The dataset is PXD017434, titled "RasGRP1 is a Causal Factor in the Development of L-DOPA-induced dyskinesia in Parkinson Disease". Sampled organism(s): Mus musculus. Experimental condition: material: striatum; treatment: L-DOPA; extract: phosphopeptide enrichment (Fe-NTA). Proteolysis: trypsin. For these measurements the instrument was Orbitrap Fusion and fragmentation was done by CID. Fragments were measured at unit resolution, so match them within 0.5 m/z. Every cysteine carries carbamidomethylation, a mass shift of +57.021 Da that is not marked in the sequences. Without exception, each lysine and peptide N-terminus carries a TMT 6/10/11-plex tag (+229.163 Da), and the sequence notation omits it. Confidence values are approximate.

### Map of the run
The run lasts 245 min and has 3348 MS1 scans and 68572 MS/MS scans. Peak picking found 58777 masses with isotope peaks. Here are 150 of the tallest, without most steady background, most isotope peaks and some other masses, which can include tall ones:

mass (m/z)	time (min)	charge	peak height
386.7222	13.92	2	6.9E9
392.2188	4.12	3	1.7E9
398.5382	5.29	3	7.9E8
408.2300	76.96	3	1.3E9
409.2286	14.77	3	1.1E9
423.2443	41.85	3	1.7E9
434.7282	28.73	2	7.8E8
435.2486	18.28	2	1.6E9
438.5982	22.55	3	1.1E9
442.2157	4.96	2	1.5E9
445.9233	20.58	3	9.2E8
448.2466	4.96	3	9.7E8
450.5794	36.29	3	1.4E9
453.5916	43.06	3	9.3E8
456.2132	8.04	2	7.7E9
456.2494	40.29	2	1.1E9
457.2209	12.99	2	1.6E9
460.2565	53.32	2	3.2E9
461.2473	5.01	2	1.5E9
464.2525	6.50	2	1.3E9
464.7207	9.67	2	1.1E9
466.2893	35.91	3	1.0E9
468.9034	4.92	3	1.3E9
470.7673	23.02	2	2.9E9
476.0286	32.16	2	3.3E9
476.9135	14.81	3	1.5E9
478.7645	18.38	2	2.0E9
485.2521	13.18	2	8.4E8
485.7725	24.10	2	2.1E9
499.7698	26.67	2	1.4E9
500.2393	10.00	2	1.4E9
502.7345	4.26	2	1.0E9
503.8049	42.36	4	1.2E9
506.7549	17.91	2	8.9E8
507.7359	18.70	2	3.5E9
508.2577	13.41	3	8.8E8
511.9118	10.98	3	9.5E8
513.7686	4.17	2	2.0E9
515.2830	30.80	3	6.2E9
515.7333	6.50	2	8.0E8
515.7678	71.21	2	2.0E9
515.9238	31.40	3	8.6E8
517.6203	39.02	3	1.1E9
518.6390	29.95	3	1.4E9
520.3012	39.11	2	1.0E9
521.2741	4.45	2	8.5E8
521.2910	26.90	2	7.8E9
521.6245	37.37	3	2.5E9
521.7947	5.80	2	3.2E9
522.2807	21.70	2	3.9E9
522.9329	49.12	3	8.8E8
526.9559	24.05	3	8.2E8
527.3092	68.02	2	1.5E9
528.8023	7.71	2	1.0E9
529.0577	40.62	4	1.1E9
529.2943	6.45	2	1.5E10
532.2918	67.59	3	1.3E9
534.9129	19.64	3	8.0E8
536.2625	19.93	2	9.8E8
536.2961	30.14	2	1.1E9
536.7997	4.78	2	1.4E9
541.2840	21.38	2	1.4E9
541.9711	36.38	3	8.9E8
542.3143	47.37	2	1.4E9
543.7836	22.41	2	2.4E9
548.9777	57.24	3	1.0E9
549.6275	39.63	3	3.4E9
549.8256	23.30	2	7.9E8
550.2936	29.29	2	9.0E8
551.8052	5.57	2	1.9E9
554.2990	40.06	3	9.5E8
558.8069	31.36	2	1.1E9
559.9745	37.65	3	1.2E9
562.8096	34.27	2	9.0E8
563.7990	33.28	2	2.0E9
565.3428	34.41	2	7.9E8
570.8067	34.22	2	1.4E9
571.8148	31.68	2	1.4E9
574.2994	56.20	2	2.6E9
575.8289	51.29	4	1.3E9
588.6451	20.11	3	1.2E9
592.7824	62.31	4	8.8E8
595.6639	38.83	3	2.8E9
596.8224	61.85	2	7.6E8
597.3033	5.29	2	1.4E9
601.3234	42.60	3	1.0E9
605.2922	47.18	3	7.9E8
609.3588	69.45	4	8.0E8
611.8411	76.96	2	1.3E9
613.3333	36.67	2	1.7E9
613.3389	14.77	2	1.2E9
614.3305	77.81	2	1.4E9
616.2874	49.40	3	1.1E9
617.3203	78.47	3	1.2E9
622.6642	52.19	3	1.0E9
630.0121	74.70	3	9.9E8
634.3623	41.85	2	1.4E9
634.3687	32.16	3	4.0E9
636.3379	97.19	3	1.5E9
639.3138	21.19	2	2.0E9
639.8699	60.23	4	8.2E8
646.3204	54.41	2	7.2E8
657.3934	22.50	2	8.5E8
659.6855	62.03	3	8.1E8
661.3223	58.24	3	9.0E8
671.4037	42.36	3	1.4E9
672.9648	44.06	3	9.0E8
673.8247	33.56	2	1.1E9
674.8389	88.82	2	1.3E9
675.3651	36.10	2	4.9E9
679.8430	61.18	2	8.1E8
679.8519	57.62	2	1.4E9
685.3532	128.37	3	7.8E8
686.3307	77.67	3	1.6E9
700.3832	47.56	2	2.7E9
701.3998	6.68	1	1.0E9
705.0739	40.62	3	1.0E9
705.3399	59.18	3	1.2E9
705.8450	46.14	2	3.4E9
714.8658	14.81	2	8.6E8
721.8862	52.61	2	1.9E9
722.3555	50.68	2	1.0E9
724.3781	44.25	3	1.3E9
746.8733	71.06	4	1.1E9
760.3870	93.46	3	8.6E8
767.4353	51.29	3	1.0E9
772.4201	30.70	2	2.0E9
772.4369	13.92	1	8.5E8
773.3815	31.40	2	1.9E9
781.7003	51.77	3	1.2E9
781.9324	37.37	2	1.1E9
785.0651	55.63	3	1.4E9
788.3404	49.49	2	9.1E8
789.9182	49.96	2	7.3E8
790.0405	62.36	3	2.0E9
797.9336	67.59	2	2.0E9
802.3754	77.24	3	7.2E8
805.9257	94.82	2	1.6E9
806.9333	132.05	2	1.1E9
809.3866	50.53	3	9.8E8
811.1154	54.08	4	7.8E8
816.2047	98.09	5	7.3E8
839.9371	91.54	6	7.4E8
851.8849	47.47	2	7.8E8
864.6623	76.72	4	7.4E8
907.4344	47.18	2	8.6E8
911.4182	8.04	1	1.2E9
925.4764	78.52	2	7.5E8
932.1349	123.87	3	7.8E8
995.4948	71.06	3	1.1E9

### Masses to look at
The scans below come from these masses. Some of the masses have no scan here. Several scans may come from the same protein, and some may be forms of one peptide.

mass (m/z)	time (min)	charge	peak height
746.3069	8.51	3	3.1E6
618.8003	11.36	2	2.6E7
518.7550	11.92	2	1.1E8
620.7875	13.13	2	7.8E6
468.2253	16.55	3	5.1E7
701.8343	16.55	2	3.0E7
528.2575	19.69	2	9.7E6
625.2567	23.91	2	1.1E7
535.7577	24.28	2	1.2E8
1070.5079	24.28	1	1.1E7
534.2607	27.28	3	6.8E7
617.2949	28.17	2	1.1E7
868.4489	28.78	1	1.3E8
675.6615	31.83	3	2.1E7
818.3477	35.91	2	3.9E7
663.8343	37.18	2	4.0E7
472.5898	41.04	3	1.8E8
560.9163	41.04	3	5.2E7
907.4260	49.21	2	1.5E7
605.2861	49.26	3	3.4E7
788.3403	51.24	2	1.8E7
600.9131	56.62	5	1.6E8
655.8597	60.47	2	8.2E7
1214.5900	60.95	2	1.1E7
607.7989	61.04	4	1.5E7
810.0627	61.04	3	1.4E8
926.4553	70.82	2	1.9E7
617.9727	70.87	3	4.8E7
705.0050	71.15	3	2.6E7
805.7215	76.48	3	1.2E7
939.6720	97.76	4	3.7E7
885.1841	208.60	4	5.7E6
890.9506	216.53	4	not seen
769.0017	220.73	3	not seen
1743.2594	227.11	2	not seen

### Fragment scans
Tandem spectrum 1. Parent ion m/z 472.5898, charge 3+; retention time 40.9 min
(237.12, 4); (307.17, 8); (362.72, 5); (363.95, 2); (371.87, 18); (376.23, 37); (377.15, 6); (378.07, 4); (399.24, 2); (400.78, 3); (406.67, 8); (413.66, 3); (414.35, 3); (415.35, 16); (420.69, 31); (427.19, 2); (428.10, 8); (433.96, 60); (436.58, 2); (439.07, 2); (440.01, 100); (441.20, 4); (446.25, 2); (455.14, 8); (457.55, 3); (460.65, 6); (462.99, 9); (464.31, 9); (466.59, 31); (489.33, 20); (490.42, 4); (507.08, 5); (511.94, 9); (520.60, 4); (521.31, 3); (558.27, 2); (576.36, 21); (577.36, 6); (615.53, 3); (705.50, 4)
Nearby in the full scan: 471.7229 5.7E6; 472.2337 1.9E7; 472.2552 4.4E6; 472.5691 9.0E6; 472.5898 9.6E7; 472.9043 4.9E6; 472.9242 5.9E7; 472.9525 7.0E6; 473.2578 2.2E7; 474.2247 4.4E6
Matches:
1. SAS(+79.97)PTSSIK	0.75
2. S(+79.97)ASPTSSIK	0.15
From: Disintegrin and metalloproteinase domain-containing protein 29 (Adam29, Q811Q4)
Fragment matches for the first candidate:
440.01 → prec-H3PO4 3+
376.23 → y1
466.59 → prec-H2O 3+
420.69 → b6 2+
576.36 → y3
489.33 → y2
371.87 → b6-H3PO4 2+
415.35 → b7-H3PO4 2+
464.31 → b7 2+
511.94 → b8-H2O 2+
577.36 → y3 isotope
490.42 → y2 isotope

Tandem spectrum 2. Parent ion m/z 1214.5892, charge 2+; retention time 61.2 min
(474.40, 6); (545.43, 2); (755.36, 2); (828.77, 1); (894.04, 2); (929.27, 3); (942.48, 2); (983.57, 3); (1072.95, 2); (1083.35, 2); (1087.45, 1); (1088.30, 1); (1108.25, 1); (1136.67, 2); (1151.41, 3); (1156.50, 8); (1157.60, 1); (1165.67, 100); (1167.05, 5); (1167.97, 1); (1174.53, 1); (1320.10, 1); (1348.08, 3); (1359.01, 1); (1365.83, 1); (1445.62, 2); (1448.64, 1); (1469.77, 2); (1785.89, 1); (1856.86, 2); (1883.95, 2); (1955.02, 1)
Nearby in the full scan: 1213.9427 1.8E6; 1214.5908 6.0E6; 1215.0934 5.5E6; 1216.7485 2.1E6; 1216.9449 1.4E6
Matches:
1. EDAPPEDKESES(+79.97)EAK	0.50
2. EDAPPEDKES(+79.97)ESEAK	0.40
From: Phosphatidate cytidylyltransferase 2 (Cds2, Q99L43)
Fragment matches for the first candidate:
1165.67 → prec-H3PO4 2+
474.40 → b2
983.57 → b7
929.27 → y13-H3PO4 2+
1348.08 → y8-H3PO4
1856.86 → y13-H3PO4
1469.77 → b9
1445.62 → y8
1883.95 → b13-H3PO4
1785.89 → y12-H3PO4
1955.02 → b14-H3PO4

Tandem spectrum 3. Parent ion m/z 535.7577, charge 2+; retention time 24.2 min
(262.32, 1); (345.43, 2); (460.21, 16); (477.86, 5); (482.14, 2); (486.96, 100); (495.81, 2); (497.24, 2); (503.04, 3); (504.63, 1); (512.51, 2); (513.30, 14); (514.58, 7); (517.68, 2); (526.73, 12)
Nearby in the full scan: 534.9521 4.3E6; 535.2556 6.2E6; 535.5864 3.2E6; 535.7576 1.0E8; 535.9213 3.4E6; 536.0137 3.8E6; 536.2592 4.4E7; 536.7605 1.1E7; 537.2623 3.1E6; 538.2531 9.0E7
Matches:
1. DVS(+79.97)PTSR	0.98
From: Cortactin-binding protein 2 (Cttnbp2, B9EJA2)
Fragment matches:
486.96 → prec-H3PO4 2+
460.21 → y4
513.30 → b3-H3PO4
526.73 → prec-H2O 2+

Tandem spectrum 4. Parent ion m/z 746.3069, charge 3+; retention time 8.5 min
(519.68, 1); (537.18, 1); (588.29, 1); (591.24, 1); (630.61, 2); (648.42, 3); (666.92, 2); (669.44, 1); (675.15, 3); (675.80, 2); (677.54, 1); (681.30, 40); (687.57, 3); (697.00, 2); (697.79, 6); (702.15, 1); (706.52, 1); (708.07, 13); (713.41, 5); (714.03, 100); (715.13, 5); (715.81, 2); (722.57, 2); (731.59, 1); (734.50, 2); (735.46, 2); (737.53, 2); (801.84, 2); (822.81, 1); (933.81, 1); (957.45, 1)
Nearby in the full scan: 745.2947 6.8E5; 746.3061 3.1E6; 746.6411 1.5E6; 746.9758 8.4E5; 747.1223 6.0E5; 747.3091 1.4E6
Matches:
1. THS(+79.97)REQSS(+79.97)QESGEETR	0.20
2. THS(+79.97)REQS(+79.97)SQESGEETR	0.15
3. T(+79.97)HSREQSS(+79.97)QESGEETR	0.10
4. THSREQS(+79.97)S(+79.97)QESGEETR	0.10
From: Secretogranin-1 (Chgb, P16014), if the peptide is right
Fragment matches for the first candidate:
714.03 → prec-H3PO4 3+
675.15 → y12-H3PO4 2+
715.81 → b9 2+

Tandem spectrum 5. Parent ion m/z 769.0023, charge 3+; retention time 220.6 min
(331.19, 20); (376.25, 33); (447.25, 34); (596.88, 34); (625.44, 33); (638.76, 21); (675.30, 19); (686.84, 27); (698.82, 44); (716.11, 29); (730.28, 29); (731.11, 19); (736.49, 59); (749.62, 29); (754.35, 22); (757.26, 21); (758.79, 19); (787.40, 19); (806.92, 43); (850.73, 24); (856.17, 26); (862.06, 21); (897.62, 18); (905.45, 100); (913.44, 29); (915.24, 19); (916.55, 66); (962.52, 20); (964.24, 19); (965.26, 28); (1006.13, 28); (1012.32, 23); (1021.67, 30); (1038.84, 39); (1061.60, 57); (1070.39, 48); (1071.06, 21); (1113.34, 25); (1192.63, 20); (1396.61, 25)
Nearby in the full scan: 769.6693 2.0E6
Matches:
1. NIDQSEFEGFS(+79.97)FVNSEF	0.90
From: Isoform Beta-II of Protein kinase C beta type (Prkcb, P68404-2)
Fragment matches:
905.45 → b13 2+
916.55 → b6
736.49 → prec-H3PO4 3+
1061.60 → b16-H2O 2+
1070.39 → b16 2+
698.82 → b10 2+
806.92 → b12-H3PO4 2+
596.88 → b8 2+
625.44 → b9 2+
1021.67 → b16-H3PO4 2+
913.44 → b14-H3PO4 2+
1006.13 → b15 2+
856.17 → b12 2+ or b13-H3PO4 2+
1396.61 → b10
1113.34 → y9
962.52 → b14 2+
1192.63 → b8
787.40 → b5

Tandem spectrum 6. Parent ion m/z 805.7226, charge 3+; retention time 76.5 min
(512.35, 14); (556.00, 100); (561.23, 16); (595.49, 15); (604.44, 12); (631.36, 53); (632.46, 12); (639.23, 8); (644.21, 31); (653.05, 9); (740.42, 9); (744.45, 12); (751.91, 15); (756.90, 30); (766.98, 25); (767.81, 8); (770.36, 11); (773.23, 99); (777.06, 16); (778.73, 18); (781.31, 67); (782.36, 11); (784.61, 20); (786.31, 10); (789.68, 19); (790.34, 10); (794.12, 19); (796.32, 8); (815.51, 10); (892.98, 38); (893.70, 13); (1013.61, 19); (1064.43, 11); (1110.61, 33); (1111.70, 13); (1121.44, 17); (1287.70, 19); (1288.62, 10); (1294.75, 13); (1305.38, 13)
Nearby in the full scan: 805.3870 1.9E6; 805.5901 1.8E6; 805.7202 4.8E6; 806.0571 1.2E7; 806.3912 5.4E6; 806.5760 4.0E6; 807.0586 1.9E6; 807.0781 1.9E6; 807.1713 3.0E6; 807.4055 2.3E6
Matches:
1. QSSHS(+79.97)DLGPSPPTALPSSANR	0.35
2. QS(+79.97)SHSDLGPSPPTALPSSANR	0.25
3. QSS(+79.97)HSDLGPSPPTALPSSANR	0.25
From: Cortactin-binding protein 2 (Cttnbp2, B9EJA2)
Fragment matches for the first candidate:
556.00 → y11 2+
773.23 → prec-H3PO4 3+
631.36 → y6
892.98 → b15 2+
1110.61 → y11
644.21 → b10-H2O 2+
1013.61 → y10
1121.44 → b8 or b20 2+
561.23 → b8 2+ or b9-H3PO4 2+
751.91 → b13-H3PO4 2+
512.35 → b8-H3PO4 2+
1111.70 → y11 isotope
1294.75 → y13
604.44 → b10-H3PO4 2+
632.46 → y6 isotope
744.45 → y7
1064.43 → b7 or b19 2+
815.51 → y8
790.34 → y16 2+
653.05 → b11-H3PO4 2+

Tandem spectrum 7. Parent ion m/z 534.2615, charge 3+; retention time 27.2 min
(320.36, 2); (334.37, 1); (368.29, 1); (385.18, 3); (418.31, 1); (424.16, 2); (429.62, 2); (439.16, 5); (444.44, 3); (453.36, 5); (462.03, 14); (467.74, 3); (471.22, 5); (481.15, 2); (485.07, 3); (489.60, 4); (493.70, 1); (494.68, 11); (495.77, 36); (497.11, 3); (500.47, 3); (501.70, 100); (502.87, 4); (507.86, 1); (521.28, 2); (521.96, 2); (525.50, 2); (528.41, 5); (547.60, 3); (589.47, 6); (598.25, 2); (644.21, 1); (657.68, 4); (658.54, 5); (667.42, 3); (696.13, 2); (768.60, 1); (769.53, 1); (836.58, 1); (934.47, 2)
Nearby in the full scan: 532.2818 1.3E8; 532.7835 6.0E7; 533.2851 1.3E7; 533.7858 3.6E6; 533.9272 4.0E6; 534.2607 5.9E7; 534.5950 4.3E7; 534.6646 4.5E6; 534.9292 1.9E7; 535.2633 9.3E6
Matches:
1. IQPVTHSGQHS(+79.97)T	0.85
2. IQPVTHSGQHST(+79.97)	0.10
From: D(1A) dopamine receptor (Drd1, Q61616)
Fragment matches for the first candidate:
501.70 → prec-H3PO4 3+
462.03 → b11-H3PO4 3+
494.68 → b11 3+
589.47 → b9 2+
528.41 → prec-H2O 3+
471.22 → b2
497.11 → b7 2+
467.74 → y8 2+
444.44 → b6-H2O 2+
667.42 → b4
525.50 → b8 2+
598.25 → y6-H3PO4

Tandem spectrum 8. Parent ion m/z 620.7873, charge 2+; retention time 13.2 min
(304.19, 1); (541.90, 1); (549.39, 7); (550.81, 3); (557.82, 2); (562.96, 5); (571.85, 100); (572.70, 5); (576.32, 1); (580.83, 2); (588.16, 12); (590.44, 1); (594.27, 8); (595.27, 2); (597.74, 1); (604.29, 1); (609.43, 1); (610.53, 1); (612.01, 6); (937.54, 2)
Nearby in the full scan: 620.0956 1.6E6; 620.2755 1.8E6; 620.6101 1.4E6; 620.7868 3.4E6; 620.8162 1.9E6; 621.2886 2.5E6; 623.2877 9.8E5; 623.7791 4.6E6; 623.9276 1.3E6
Matches:
1. SYS(+79.97)PAHNR	0.55
2. S(+79.97)YSPAHNR	0.05
From: Thyroid hormone receptor-associated protein 3 (Thrap3, Q569Z6), if the peptide is right
Fragment matches for the first candidate:
571.85 → prec-H3PO4 2+
594.27 → y5
549.39 → b3-H3PO4
612.01 → prec-H2O 2+
595.27 → y5 isotope

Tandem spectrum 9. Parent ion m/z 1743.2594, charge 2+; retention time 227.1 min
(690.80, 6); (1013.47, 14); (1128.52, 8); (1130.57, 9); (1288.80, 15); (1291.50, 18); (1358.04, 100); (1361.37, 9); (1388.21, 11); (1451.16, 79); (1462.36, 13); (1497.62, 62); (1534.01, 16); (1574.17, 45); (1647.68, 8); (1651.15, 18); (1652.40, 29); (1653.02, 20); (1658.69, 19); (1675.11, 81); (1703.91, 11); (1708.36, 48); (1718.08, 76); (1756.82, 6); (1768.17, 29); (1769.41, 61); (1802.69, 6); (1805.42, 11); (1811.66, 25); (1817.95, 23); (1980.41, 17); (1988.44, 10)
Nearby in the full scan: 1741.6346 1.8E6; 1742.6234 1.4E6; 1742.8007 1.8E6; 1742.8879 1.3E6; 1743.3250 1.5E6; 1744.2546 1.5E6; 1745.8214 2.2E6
Matches: not identified

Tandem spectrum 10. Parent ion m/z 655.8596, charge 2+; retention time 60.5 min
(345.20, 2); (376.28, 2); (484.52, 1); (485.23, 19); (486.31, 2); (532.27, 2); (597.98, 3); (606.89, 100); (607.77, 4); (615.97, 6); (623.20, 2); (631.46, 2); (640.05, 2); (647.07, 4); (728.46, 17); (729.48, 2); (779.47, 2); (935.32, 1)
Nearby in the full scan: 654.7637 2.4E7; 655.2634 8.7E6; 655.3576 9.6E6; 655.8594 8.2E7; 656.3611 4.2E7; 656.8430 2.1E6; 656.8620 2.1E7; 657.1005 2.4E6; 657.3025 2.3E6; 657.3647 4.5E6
Matches:
1. DAS(+79.97)PVGVK	0.99
From: Voltage-dependent calcium channel gamma-2 subunit (Cacng2, O88602)
Fragment matches:
606.89 → prec-H3PO4 2+
485.23 → b3-H3PO4
728.46 → y5
647.07 → prec-H2O 2+
532.27 → y3
376.28 → y1
729.48 → y5 isotope
345.20 → b1
486.31 → b3-H3PO4 isotope

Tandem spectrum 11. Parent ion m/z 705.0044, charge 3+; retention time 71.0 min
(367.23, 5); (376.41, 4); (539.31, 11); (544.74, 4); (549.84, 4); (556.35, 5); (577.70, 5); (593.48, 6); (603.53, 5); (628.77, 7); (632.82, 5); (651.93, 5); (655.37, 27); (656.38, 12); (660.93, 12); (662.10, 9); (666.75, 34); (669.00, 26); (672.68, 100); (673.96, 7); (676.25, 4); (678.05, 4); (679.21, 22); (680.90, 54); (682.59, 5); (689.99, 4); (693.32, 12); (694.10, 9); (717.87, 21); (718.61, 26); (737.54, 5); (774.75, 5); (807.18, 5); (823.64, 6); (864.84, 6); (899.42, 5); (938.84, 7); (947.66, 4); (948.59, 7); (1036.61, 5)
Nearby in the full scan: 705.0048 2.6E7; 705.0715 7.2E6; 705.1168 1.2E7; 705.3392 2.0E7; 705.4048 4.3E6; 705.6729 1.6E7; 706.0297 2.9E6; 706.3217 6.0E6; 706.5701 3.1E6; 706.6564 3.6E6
Matches:
1. HIEDS(+79.97)GEKPNTFSN	0.70
From: Secretogranin-1 (Chgb, P16014), if the peptide is right
Fragment matches:
672.68 → prec-H3PO4 3+
669.00 → b8-H3PO4 2+
679.21 → y6
717.87 → b8 2+ or b9-H3PO4 2+
539.31 → b7 2+
948.59 → b6
823.64 → b10 2+
1036.61 → y7
774.75 → b10-H3PO4 2+
947.66 → b12 2+

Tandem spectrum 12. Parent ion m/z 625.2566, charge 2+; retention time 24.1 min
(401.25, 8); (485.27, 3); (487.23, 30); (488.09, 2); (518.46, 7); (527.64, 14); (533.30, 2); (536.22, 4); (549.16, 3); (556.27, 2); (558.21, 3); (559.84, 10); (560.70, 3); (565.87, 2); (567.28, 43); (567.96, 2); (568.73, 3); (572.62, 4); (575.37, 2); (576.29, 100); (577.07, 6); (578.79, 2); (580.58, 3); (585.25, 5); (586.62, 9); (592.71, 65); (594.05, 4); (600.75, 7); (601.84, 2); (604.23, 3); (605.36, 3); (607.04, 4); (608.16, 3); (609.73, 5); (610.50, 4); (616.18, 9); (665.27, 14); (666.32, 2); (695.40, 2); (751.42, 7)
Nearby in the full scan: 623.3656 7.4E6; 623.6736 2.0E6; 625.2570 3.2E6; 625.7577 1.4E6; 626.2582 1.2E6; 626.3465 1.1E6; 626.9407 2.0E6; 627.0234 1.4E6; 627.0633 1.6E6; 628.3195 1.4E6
Matches:
1. SST(+79.97)PS(+79.97)PER	0.35
2. S(+79.97)STPS(+79.97)PER	0.30
3. SS(+79.97)TPS(+79.97)PER	0.15
4. S(+79.97)ST(+79.97)PSPER	0.05
From: Intermembrane lipid transfer protein VPS13C (Vps13c, Q8BX70)
Fragment matches for the first candidate:
576.29 → prec-H3PO4 2+
567.28 → y5-H3PO4 or b3-H2O
487.23 → b3-H3PO4
665.27 → y5
616.18 → prec-H2O 2+
401.25 → y3
751.42 → b5-H3PO4
585.25 → b3
488.09 → b3-H3PO4 isotope
666.32 → y5 isotope

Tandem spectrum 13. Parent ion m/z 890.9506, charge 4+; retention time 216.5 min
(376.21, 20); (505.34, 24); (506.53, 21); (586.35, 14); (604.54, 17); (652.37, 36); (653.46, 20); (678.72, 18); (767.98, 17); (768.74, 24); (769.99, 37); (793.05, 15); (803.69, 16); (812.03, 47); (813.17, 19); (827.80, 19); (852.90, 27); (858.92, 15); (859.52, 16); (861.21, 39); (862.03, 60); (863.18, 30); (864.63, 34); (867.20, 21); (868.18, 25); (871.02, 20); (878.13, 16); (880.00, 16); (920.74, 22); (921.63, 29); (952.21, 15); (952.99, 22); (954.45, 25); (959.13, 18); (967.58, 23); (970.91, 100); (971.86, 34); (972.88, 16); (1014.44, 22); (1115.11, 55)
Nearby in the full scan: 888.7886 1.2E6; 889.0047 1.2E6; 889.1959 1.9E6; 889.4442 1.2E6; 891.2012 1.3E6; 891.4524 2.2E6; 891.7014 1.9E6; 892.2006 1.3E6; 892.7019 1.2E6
Matches: no confident match

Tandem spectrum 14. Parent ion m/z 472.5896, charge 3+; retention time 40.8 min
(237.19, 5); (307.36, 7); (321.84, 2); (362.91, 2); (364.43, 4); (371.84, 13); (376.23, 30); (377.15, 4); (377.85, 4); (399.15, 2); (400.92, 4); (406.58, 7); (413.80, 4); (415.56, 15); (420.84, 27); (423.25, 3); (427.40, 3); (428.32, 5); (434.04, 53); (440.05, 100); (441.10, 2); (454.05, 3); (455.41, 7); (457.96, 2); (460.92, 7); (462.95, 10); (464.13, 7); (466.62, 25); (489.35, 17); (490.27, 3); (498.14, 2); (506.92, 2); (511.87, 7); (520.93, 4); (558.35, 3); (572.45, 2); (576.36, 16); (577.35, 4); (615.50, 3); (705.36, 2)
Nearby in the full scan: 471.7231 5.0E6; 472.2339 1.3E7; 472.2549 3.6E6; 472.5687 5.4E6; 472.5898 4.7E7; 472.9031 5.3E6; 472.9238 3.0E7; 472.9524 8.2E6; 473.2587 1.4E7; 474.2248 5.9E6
Matches:
1. SAS(+79.97)PTSSIK	0.60
2. SASPT(+79.97)SSIK	0.20
3. S(+79.97)ASPTSSIK	0.10
From: Disintegrin and metalloproteinase domain-containing protein 29 (Adam29, Q811Q4)
Fragment matches for the first candidate:
440.05 → prec-H3PO4 3+
376.23 → y1
420.84 → b6 2+
466.62 → prec-H2O 3+
489.35 → y2
576.36 → y3
415.56 → b7-H3PO4 2+
371.84 → b6-H3PO4 2+
577.35 → y3 isotope
558.35 → y3-H2O
490.27 → y2 isotope

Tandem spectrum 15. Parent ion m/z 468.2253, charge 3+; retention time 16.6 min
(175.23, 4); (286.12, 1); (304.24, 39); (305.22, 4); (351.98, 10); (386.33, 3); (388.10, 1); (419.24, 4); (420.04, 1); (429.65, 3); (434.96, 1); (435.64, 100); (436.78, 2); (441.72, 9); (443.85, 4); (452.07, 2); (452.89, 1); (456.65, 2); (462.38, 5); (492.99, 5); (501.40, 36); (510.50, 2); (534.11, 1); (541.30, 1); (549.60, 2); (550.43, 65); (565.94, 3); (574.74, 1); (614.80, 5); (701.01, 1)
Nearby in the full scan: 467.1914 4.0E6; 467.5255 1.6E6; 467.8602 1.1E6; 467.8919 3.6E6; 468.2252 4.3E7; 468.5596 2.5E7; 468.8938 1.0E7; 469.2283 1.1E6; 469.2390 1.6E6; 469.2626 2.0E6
Matches:
1. KDS(+79.97)DDER	0.99
From: GTPase-activating protein and VPS9 domain-containing protein 1 (Gapvd1, Q6PAR5)
Fragment matches:
435.64 → prec-H3PO4 3+
550.43 → b5 2+
304.24 → y2
501.40 → b5-H3PO4 2+
351.98 → b2 2+
492.99 → b4 2+
462.38 → prec-H2O 3+
614.80 → b6 2+
443.85 → b4-H3PO4 2+
419.24 → y3
175.23 → y1
386.33 → b3-H3PO4 2+
565.94 → b6-H3PO4 2+

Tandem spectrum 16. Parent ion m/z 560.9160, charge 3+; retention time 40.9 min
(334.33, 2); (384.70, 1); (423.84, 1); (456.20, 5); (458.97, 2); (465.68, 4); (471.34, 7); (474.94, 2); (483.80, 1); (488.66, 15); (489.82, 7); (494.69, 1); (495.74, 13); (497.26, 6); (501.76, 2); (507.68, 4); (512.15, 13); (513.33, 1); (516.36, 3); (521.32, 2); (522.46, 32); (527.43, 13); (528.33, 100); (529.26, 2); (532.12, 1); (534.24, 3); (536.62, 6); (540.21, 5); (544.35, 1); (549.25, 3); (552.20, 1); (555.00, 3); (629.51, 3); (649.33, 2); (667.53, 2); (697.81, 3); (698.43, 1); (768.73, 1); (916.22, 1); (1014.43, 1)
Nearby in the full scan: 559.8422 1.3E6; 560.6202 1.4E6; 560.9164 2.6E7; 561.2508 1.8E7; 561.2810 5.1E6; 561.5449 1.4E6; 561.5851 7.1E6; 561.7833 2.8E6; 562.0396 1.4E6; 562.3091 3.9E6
Relative to scan 7, this peptide measures about 79.96 Da heavier. Recurring here: that scan's b2. Shifted by that mass, divided by the ion's charge: scan 7's b7 2+ to 536.62, b9 2+ to 629.51, y8 2+ to 507.68.
Matches:
1. IQPVTHS(+79.97)GQHS(+79.97)T	0.75
2. IQPVTHS(+79.97)GQHST(+79.97)	0.10
3. IQPVT(+79.97)HSGQHS(+79.97)T	0.05
From: D(1A) dopamine receptor (Drd1, Q61616)
Fragment matches for the first candidate:
528.33 → prec-H3PO4 3+
488.66 → b11-H3PO4 3+
471.34 → b2
536.62 → b7 2+
507.68 → y8 2+
516.36 → b8-H3PO4 2+
534.24 → y4-H2O
555.00 → prec-H2O 3+
629.51 → b9 2+
697.81 → b10 2+
458.97 → y8-H3PO4 2+

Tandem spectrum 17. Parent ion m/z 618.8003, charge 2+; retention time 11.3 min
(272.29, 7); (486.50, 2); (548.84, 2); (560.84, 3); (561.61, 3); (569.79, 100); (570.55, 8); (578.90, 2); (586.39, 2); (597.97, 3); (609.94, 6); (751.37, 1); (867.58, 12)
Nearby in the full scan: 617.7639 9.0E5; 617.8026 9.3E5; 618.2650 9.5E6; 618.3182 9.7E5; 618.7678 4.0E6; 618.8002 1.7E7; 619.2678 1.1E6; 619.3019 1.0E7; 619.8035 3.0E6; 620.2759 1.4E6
Matches:
1. QQPSQS(+79.97)PR	0.80
2. QQPS(+79.97)QSPR	0.10
From: Zinc phosphodiesterase ELAC protein 2 (Elac2, Q80Y81)
Fragment matches for the first candidate:
569.79 → prec-H3PO4 2+
867.58 → b6-H3PO4
272.29 → y2
609.94 → prec-H2O 2+
486.50 → b2
751.37 → y6

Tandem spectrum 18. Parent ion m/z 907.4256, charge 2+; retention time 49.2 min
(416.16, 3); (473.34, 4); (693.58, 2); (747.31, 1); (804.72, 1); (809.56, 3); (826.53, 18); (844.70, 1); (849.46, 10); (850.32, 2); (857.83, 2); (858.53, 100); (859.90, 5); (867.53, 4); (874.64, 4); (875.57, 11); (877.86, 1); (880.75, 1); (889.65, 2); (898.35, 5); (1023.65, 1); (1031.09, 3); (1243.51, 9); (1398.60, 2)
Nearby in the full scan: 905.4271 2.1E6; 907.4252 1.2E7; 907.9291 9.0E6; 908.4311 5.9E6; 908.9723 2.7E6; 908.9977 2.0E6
Matches:
1. ADAHS(+79.97)M(+15.99)ELEEK	0.90
From: Secretogranin-1 (Chgb, P16014)
Fragment matches:
858.53 → prec-H3PO4 2+
898.35 → prec-H2O 2+
416.16 → b2
693.58 → b5-H3PO4
747.31 → y4

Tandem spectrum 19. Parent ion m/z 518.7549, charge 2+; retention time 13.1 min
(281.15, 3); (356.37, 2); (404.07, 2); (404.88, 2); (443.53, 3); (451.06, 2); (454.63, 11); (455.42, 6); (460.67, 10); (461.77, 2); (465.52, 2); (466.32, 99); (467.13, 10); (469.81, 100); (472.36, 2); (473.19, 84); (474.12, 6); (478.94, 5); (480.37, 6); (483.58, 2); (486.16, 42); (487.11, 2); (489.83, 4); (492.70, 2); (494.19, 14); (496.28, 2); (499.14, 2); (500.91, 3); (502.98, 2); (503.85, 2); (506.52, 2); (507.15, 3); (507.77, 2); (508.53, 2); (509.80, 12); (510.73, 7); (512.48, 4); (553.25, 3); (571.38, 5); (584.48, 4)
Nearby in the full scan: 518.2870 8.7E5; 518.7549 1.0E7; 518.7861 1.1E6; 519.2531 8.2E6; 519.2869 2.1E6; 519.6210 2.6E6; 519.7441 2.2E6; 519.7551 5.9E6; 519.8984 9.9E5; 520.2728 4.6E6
Matches:
1. SSS(+79.97)PPPR	0.75
2. S(+79.97)SSPPPR	0.05
From: Thyroid hormone receptor-associated protein 3 (Thrap3, Q569Z6) (or a close relative), if the peptide is right
Fragment matches for the first candidate:
469.81 → prec-H3PO4 2+
466.32 → y4
473.19 → b3-H3PO4
509.80 → prec-H2O 2+
467.13 → y4 isotope
474.12 → b3-H3PO4 isotope
571.38 → b3
553.25 → b3-H2O

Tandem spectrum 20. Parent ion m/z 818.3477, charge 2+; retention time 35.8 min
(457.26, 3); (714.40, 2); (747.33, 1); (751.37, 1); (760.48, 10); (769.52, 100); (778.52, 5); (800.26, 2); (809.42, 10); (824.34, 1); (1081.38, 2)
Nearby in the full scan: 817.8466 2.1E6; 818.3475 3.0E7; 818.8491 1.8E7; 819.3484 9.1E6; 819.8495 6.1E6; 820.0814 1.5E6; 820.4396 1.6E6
Matches:
1. TGS(+79.97)QEGTSMEGSR	0.40
2. T(+79.97)GSQEGTSMEGSR	0.15
From: Protein HID1 (Hid1, Q8R1F6), if the peptide is right
Fragment matches for the first candidate:
769.52 → prec-H3PO4 2+
809.42 → prec-H2O 2+
457.26 → b3-H3PO4
714.40 → b5-H3PO4

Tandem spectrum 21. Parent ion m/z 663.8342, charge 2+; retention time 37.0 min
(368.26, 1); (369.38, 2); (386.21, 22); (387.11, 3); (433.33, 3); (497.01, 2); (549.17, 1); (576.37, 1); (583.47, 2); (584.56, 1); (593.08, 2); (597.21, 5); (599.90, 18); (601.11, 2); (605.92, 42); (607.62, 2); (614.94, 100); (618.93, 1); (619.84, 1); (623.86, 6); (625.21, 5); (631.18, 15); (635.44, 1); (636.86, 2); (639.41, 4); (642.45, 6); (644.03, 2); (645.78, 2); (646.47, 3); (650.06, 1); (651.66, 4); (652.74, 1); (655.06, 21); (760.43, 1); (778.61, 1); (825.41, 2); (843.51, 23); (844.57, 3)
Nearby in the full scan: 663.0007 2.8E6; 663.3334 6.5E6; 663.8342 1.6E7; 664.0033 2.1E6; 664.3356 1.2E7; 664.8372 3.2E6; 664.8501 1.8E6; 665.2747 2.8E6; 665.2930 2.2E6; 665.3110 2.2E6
Matches:
1. AGTITST(+79.97)PNR	0.55
From: Protein phosphatase 1H (Ppm1h, Q3UYC0), if the peptide is right
Fragment matches:
614.94 → prec-H3PO4 2+
843.51 → b7-H3PO4
386.21 → y3
655.06 → prec-H2O 2+
844.57 → b7-H3PO4 isotope
387.11 → y3 isotope

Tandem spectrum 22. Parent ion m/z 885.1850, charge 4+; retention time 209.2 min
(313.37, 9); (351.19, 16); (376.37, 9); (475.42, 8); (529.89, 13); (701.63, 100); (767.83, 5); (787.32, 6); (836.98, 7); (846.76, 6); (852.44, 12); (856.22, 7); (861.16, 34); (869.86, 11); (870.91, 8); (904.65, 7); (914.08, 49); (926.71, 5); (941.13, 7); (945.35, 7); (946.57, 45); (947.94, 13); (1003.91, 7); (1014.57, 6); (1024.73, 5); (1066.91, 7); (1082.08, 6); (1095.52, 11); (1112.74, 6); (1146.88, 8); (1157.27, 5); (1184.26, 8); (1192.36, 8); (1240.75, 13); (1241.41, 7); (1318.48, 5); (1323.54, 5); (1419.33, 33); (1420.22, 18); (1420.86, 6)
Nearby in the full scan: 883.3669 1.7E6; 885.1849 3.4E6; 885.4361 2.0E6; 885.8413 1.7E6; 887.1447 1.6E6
Matches:
1. NIDQS(+79.97)EFEGFS(+79.97)FVNSEFLKPEVK	0.75
2. NIDQSEFEGFS(+79.97)FVNS(+79.97)EFLKPEVK	0.10
From: Isoform Beta-II of Protein kinase C beta type (Prkcb, P68404-2)
Fragment matches for the first candidate:
701.63 → y4
861.16 → prec-H3PO4 4+
1419.33 → b19 2+
351.19 → y4 2+ or b4 2+
529.89 → y5 2+
1240.75 → b18 2+
947.94 → y12 2+
376.37 → y1
1184.26 → b17 2+
475.42 → y2
945.35 → b13 2+

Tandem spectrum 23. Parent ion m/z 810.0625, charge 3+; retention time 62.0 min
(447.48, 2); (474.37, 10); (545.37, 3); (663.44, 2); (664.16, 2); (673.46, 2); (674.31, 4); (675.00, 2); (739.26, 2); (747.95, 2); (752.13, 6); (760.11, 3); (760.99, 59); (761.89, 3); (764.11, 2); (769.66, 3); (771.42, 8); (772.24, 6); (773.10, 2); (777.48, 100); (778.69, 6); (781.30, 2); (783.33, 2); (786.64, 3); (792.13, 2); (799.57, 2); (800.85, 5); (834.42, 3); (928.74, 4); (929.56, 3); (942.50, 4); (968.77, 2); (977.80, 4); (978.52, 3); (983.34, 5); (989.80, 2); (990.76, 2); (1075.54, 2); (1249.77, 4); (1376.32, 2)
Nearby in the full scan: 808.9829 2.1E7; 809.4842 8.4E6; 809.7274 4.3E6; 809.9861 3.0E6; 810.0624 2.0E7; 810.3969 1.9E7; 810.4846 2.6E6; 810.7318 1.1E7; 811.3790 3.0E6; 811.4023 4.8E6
Matches:
1. EDAPPEDKES(+79.97)ESEAK	0.98
From: Phosphatidate cytidylyltransferase 2 (Cds2, Q99L43)
Fragment matches:
777.48 → prec-H3PO4 3+
474.37 → b2
983.34 → b7
674.31 → y8-H3PO4 2+
545.37 → b3
834.42 → b11-H3PO4 2+
447.48 → y2

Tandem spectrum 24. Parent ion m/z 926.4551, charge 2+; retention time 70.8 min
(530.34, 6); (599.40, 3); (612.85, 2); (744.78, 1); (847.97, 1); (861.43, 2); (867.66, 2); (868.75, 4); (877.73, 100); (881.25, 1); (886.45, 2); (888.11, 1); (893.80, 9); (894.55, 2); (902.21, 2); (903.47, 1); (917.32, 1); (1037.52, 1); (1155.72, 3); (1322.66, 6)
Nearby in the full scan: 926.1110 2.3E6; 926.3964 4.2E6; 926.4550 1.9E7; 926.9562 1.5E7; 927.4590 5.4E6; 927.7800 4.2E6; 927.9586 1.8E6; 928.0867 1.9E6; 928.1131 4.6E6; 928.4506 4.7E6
Matches:
1. GQDS(+79.97)PSREFYK	0.85
From: Protocadherin gamma-C5 (Pcdhgc5, Q91XW9)
Fragment matches:
877.73 → prec-H3PO4 2+
530.34 → b3
1322.66 → y8
599.40 → b4-H3PO4
1155.72 → y7
612.85 → y8-H3PO4 2+
1037.52 → b7

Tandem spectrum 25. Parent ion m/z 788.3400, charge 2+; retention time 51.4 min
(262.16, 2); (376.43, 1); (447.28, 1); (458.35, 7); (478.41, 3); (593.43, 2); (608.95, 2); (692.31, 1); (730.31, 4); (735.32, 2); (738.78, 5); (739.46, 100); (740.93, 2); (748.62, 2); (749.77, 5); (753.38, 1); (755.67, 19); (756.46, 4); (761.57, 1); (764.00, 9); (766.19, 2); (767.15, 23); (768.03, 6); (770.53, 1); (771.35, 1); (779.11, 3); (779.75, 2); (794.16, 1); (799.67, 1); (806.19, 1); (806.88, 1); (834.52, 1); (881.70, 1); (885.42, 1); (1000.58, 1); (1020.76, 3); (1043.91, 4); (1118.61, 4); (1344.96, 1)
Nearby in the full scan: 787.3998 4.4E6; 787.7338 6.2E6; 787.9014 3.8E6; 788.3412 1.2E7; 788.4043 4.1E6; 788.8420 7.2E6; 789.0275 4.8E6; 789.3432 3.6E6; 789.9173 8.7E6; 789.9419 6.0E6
Matches:
1. LDGETAS(+79.97)DSESR	0.55
2. LDGET(+79.97)ASDSESR	0.35
From: Phosphatidate cytidylyltransferase 2 (Cds2, Q99L43)
Fragment matches for the first candidate:
739.46 → prec-H3PO4 2+
458.35 → b2
1118.61 → y10
478.41 → y4
1020.76 → y10-H3PO4
779.75 → prec-H2O 2+
593.43 → y5
1000.58 → b8-H3PO4
834.52 → y8-H3PO4

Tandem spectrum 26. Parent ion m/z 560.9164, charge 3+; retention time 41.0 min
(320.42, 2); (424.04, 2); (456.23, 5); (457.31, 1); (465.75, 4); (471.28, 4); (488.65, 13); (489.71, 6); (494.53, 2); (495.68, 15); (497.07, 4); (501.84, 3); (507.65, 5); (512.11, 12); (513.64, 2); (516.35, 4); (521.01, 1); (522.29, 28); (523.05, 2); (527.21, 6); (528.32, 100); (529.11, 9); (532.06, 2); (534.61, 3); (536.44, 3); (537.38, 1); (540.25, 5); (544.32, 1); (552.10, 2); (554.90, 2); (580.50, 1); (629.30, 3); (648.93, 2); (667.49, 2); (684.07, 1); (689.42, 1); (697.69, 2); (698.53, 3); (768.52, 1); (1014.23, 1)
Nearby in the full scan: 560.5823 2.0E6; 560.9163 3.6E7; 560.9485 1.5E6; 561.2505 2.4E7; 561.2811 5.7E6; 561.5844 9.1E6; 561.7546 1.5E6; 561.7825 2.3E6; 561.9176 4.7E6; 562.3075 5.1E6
Relative to scan 7, this peptide measures about 79.96 Da heavier. The peaks in common include scan 7's b2. Shifted by that mass, divided by the ion's charge: that scan's b9 2+ to 629.30, y8 2+ to 507.65.
Matches:
1. IQPVTHS(+79.97)GQHS(+79.97)T	0.70
2. IQPVTHS(+79.97)GQHST(+79.97)	0.20
From: D(1A) dopamine receptor (Drd1, Q61616)
Fragment matches for the first candidate:
528.32 → prec-H3PO4 3+
488.65 → b11-H3PO4 3+
507.65 → y8 2+
540.25 → a3
516.35 → b8-H3PO4 2+
471.28 → b2
629.30 → b9 2+
552.10 → y4
554.90 → prec-H2O 3+
424.04 → y3
1014.23 → y8

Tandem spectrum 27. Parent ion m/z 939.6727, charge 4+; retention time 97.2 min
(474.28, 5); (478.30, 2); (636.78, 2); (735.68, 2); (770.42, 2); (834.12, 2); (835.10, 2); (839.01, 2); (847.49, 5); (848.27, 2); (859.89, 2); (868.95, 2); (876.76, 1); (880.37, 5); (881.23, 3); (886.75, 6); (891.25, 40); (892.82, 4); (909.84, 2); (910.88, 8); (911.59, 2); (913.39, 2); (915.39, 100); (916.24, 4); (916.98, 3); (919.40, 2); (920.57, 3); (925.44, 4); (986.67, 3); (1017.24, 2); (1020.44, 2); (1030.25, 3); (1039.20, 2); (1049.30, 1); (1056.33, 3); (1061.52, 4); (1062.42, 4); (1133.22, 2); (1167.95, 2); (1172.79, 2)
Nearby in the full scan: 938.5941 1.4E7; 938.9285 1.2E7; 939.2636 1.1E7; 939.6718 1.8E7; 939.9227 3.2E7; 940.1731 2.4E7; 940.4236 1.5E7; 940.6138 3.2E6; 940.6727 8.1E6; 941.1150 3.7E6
Matches:
1. EDAPPEDKESES(+79.97)EAKLDGETAS(+79.97)DSESR	0.20
2. EDAPPEDKES(+79.97)ESEAKLDGETAS(+79.97)DSESR	0.20
3. EDAPPEDKESES(+79.97)EAKLDGET(+79.97)ASDSESR	0.10
4. EDAPPEDKES(+79.97)ESEAKLDGET(+79.97)ASDSESR	0.10
From: Phosphatidate cytidylyltransferase 2 (Cds2, Q99L43), if the peptide is right
Fragment matches for the first candidate:
915.39 → prec-H3PO4 4+
474.28 → b2
1061.52 → y9
478.30 → y4
1020.44 → y10-H3PO4

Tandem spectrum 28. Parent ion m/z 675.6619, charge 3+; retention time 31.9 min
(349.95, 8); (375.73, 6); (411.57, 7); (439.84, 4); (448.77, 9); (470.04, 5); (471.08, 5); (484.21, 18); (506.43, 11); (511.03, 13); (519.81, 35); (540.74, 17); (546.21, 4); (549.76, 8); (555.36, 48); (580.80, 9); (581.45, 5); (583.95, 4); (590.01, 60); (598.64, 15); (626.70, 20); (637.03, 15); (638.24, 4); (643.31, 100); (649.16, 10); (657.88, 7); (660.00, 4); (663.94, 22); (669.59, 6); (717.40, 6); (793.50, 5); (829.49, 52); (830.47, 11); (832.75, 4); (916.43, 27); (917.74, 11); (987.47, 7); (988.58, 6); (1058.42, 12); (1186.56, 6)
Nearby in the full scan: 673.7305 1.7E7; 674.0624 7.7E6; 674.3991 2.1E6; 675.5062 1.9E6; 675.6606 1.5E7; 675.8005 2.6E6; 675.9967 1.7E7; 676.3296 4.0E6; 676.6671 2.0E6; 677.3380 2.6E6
Matches:
1. RASGS(+79.97)AGAAASPSAAAAGER	0.55
2. RAS(+79.97)GSAGAAASPSAAAAGER	0.35
From: Stromal interaction molecule 2 (Stim2, P83093)
Fragment matches for the first candidate:
643.31 → prec-H3PO4 3+
590.01 → b11-H2O 2+
829.49 → y9
555.36 → b10 2+
519.81 → b9 2+
916.43 → y10
663.94 → y16-H3PO4 2+
484.21 → b8 2+
598.64 → b12-H3PO4 2+ or b11 2+
1058.42 → y12
830.47 → y9 isotope
506.43 → b10-H3PO4 2+
448.77 → b7 2+
549.76 → b11-H3PO4 2+
987.47 → y11
1186.56 → y14
717.40 → b14-H2O 2+
546.21 → b10-H2O 2+
832.75 → b17 2+

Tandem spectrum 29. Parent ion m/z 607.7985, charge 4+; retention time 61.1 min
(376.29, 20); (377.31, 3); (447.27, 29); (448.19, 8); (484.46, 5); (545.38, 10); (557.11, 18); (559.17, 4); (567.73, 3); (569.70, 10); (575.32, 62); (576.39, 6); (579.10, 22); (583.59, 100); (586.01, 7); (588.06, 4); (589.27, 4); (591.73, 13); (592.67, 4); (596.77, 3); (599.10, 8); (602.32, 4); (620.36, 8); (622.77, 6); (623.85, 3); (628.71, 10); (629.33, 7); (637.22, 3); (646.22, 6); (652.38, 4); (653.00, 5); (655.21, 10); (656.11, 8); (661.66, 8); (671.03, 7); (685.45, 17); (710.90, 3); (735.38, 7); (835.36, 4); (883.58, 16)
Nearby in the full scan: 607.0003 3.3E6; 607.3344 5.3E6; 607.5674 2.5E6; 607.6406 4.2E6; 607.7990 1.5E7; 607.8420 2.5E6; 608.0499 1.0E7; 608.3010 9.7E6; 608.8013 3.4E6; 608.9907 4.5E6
Matches:
1. EDAPPEDKES(+79.97)ESEAK	0.55
2. EDAPPEDKESES(+79.97)EAK	0.45
From: Phosphatidate cytidylyltransferase 2 (Cds2, Q99L43)
Fragment matches for the first candidate:
583.59 → prec-H3PO4 4+
447.27 → y2
376.29 → y1
883.58 → b11 2+
628.71 → y12 3+
545.38 → b3
448.19 → y2 isotope
735.38 → b9 2+
671.03 → b8 2+
377.31 → y1 isotope

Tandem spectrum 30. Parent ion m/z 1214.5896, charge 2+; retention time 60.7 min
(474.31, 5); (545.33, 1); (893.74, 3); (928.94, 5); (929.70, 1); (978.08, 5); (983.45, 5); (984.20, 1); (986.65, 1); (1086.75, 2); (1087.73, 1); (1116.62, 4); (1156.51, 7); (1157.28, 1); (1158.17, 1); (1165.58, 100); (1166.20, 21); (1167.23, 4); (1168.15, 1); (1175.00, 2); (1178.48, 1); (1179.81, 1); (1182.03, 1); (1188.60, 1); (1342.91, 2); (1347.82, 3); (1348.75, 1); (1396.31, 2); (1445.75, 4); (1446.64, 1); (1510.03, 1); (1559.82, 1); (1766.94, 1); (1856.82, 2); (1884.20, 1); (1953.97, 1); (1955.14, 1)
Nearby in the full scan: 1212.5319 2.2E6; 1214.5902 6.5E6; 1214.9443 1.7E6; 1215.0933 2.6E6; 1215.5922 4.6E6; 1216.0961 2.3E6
Matches:
1. EDAPPEDKES(+79.97)ESEAK	0.45
2. EDAPPEDKESES(+79.97)EAK	0.40
From: Phosphatidate cytidylyltransferase 2 (Cds2, Q99L43)
Fragment matches for the first candidate:
1165.58 → prec-H3PO4 2+
474.31 → b2
928.94 → y13-H3PO4 2+
983.45 → b7
1445.75 → y8
1347.82 → y8-H3PO4
893.74 → y12-H3PO4 2+
545.33 → b3
1348.75 → y8-H3PO4 isotope
1446.64 → y8 isotope

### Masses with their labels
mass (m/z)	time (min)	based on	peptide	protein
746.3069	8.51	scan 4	THS(+79.97)REQSS(+79.97)QESGEETR (only a guess)	Chgb, if the peptide is right
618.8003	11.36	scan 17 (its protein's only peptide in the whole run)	QQPSQS(+79.97)PR (site uncertain)	Elac2 (rests on one peptide)
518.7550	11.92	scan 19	SSS(+79.97)PPPR (uncertain)	Thrap3 (or a close relative), if the peptide is right
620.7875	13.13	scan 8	SYS(+79.97)PAHNR (uncertain)	Thrap3, if the peptide is right
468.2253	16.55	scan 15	KDS(+79.97)DDER	Gapvd1
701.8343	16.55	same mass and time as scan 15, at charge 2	KDS(+79.97)DDER	Gapvd1
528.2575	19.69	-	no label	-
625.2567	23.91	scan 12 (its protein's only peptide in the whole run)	SST(+79.97)PS(+79.97)PER (site uncertain)	Vps13c (rests on one peptide)
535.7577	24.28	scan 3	DVS(+79.97)PTSR	Cttnbp2
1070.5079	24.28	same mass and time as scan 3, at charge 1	DVS(+79.97)PTSR	Cttnbp2
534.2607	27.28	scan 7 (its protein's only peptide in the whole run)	IQPVTHSGQHS(+79.97)T (site uncertain)	Drd1 (rests on one peptide)
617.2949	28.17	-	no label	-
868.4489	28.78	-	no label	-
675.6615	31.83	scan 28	RASGS(+79.97)AGAAASPSAAAAGER (site uncertain)	Stim2
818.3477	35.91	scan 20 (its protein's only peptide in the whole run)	TGS(+79.97)QEGTSMEGSR (only a guess)	Hid1, if the peptide is right (rests on one peptide)
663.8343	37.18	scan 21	AGTITST(+79.97)PNR (uncertain)	Ppm1h, if the peptide is right
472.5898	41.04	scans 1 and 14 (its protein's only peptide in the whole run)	SAS(+79.97)PTSSIK (site uncertain)	Adam29 (rests on one peptide)
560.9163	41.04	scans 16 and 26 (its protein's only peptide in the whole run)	IQPVTHS(+79.97)GQHS(+79.97)T (site uncertain)	Drd1 (rests on one peptide)
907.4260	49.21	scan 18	ADAHS(+79.97)M(+15.99)ELEEK	Chgb
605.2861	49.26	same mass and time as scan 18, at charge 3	ADAHS(+79.97)M(+15.99)ELEEK	Chgb
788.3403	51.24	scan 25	LDGETAS(+79.97)DSESR (site uncertain)	Cds2
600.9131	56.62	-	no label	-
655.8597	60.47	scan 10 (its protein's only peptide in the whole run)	DAS(+79.97)PVGVK	Cacng2 (rests on one peptide)
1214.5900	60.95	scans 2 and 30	EDAPPEDKESES(+79.97)EAK (site uncertain)	Cds2
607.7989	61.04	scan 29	EDAPPEDKES(+79.97)ESEAK (site uncertain)	Cds2
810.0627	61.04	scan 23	EDAPPEDKES(+79.97)ESEAK	Cds2
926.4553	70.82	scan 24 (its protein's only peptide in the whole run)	GQDS(+79.97)PSREFYK	Pcdhgc5 (rests on one peptide)
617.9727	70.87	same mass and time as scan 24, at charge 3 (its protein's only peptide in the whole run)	GQDS(+79.97)PSREFYK	Pcdhgc5 (rests on one peptide)
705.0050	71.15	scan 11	HIEDS(+79.97)GEKPNTFSN (uncertain)	Chgb, if the peptide is right
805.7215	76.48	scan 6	QSSHS(+79.97)DLGPSPPTALPSSANR (site uncertain)	Cttnbp2
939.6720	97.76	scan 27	EDAPPEDKESES(+79.97)EAKLDGETAS(+79.97)DSESR (only a guess)	Cds2, if the peptide is right
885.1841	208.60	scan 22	NIDQS(+79.97)EFEGFS(+79.97)FVNSEFLKPEVK (site uncertain)	Prkcb
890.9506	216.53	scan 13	no label	-
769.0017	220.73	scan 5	NIDQSEFEGFS(+79.97)FVNSEF	Prkcb
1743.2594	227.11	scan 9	no label	-

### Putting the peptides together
- Scans 2, 23, 25, 29 and 30: 2 peptides of Phosphatidate cytidylyltransferase 2 (Cds2, Q99L43). These scans cover residues 11-37 of its 444 residues. Scan 27 may belong here too.
- Scans 3 and 6: 2 peptides of Cortactin-binding protein 2 (Cttnbp2, B9EJA2). These scans cover residues 358-378 and 470-476 of its 1648 residues.
- Scans 5 and 22: 2 peptides of Isoform Beta-II of Protein kinase C beta type (Prkcb, P68404-2). These scans cover residues 650-672 of its 673 residues.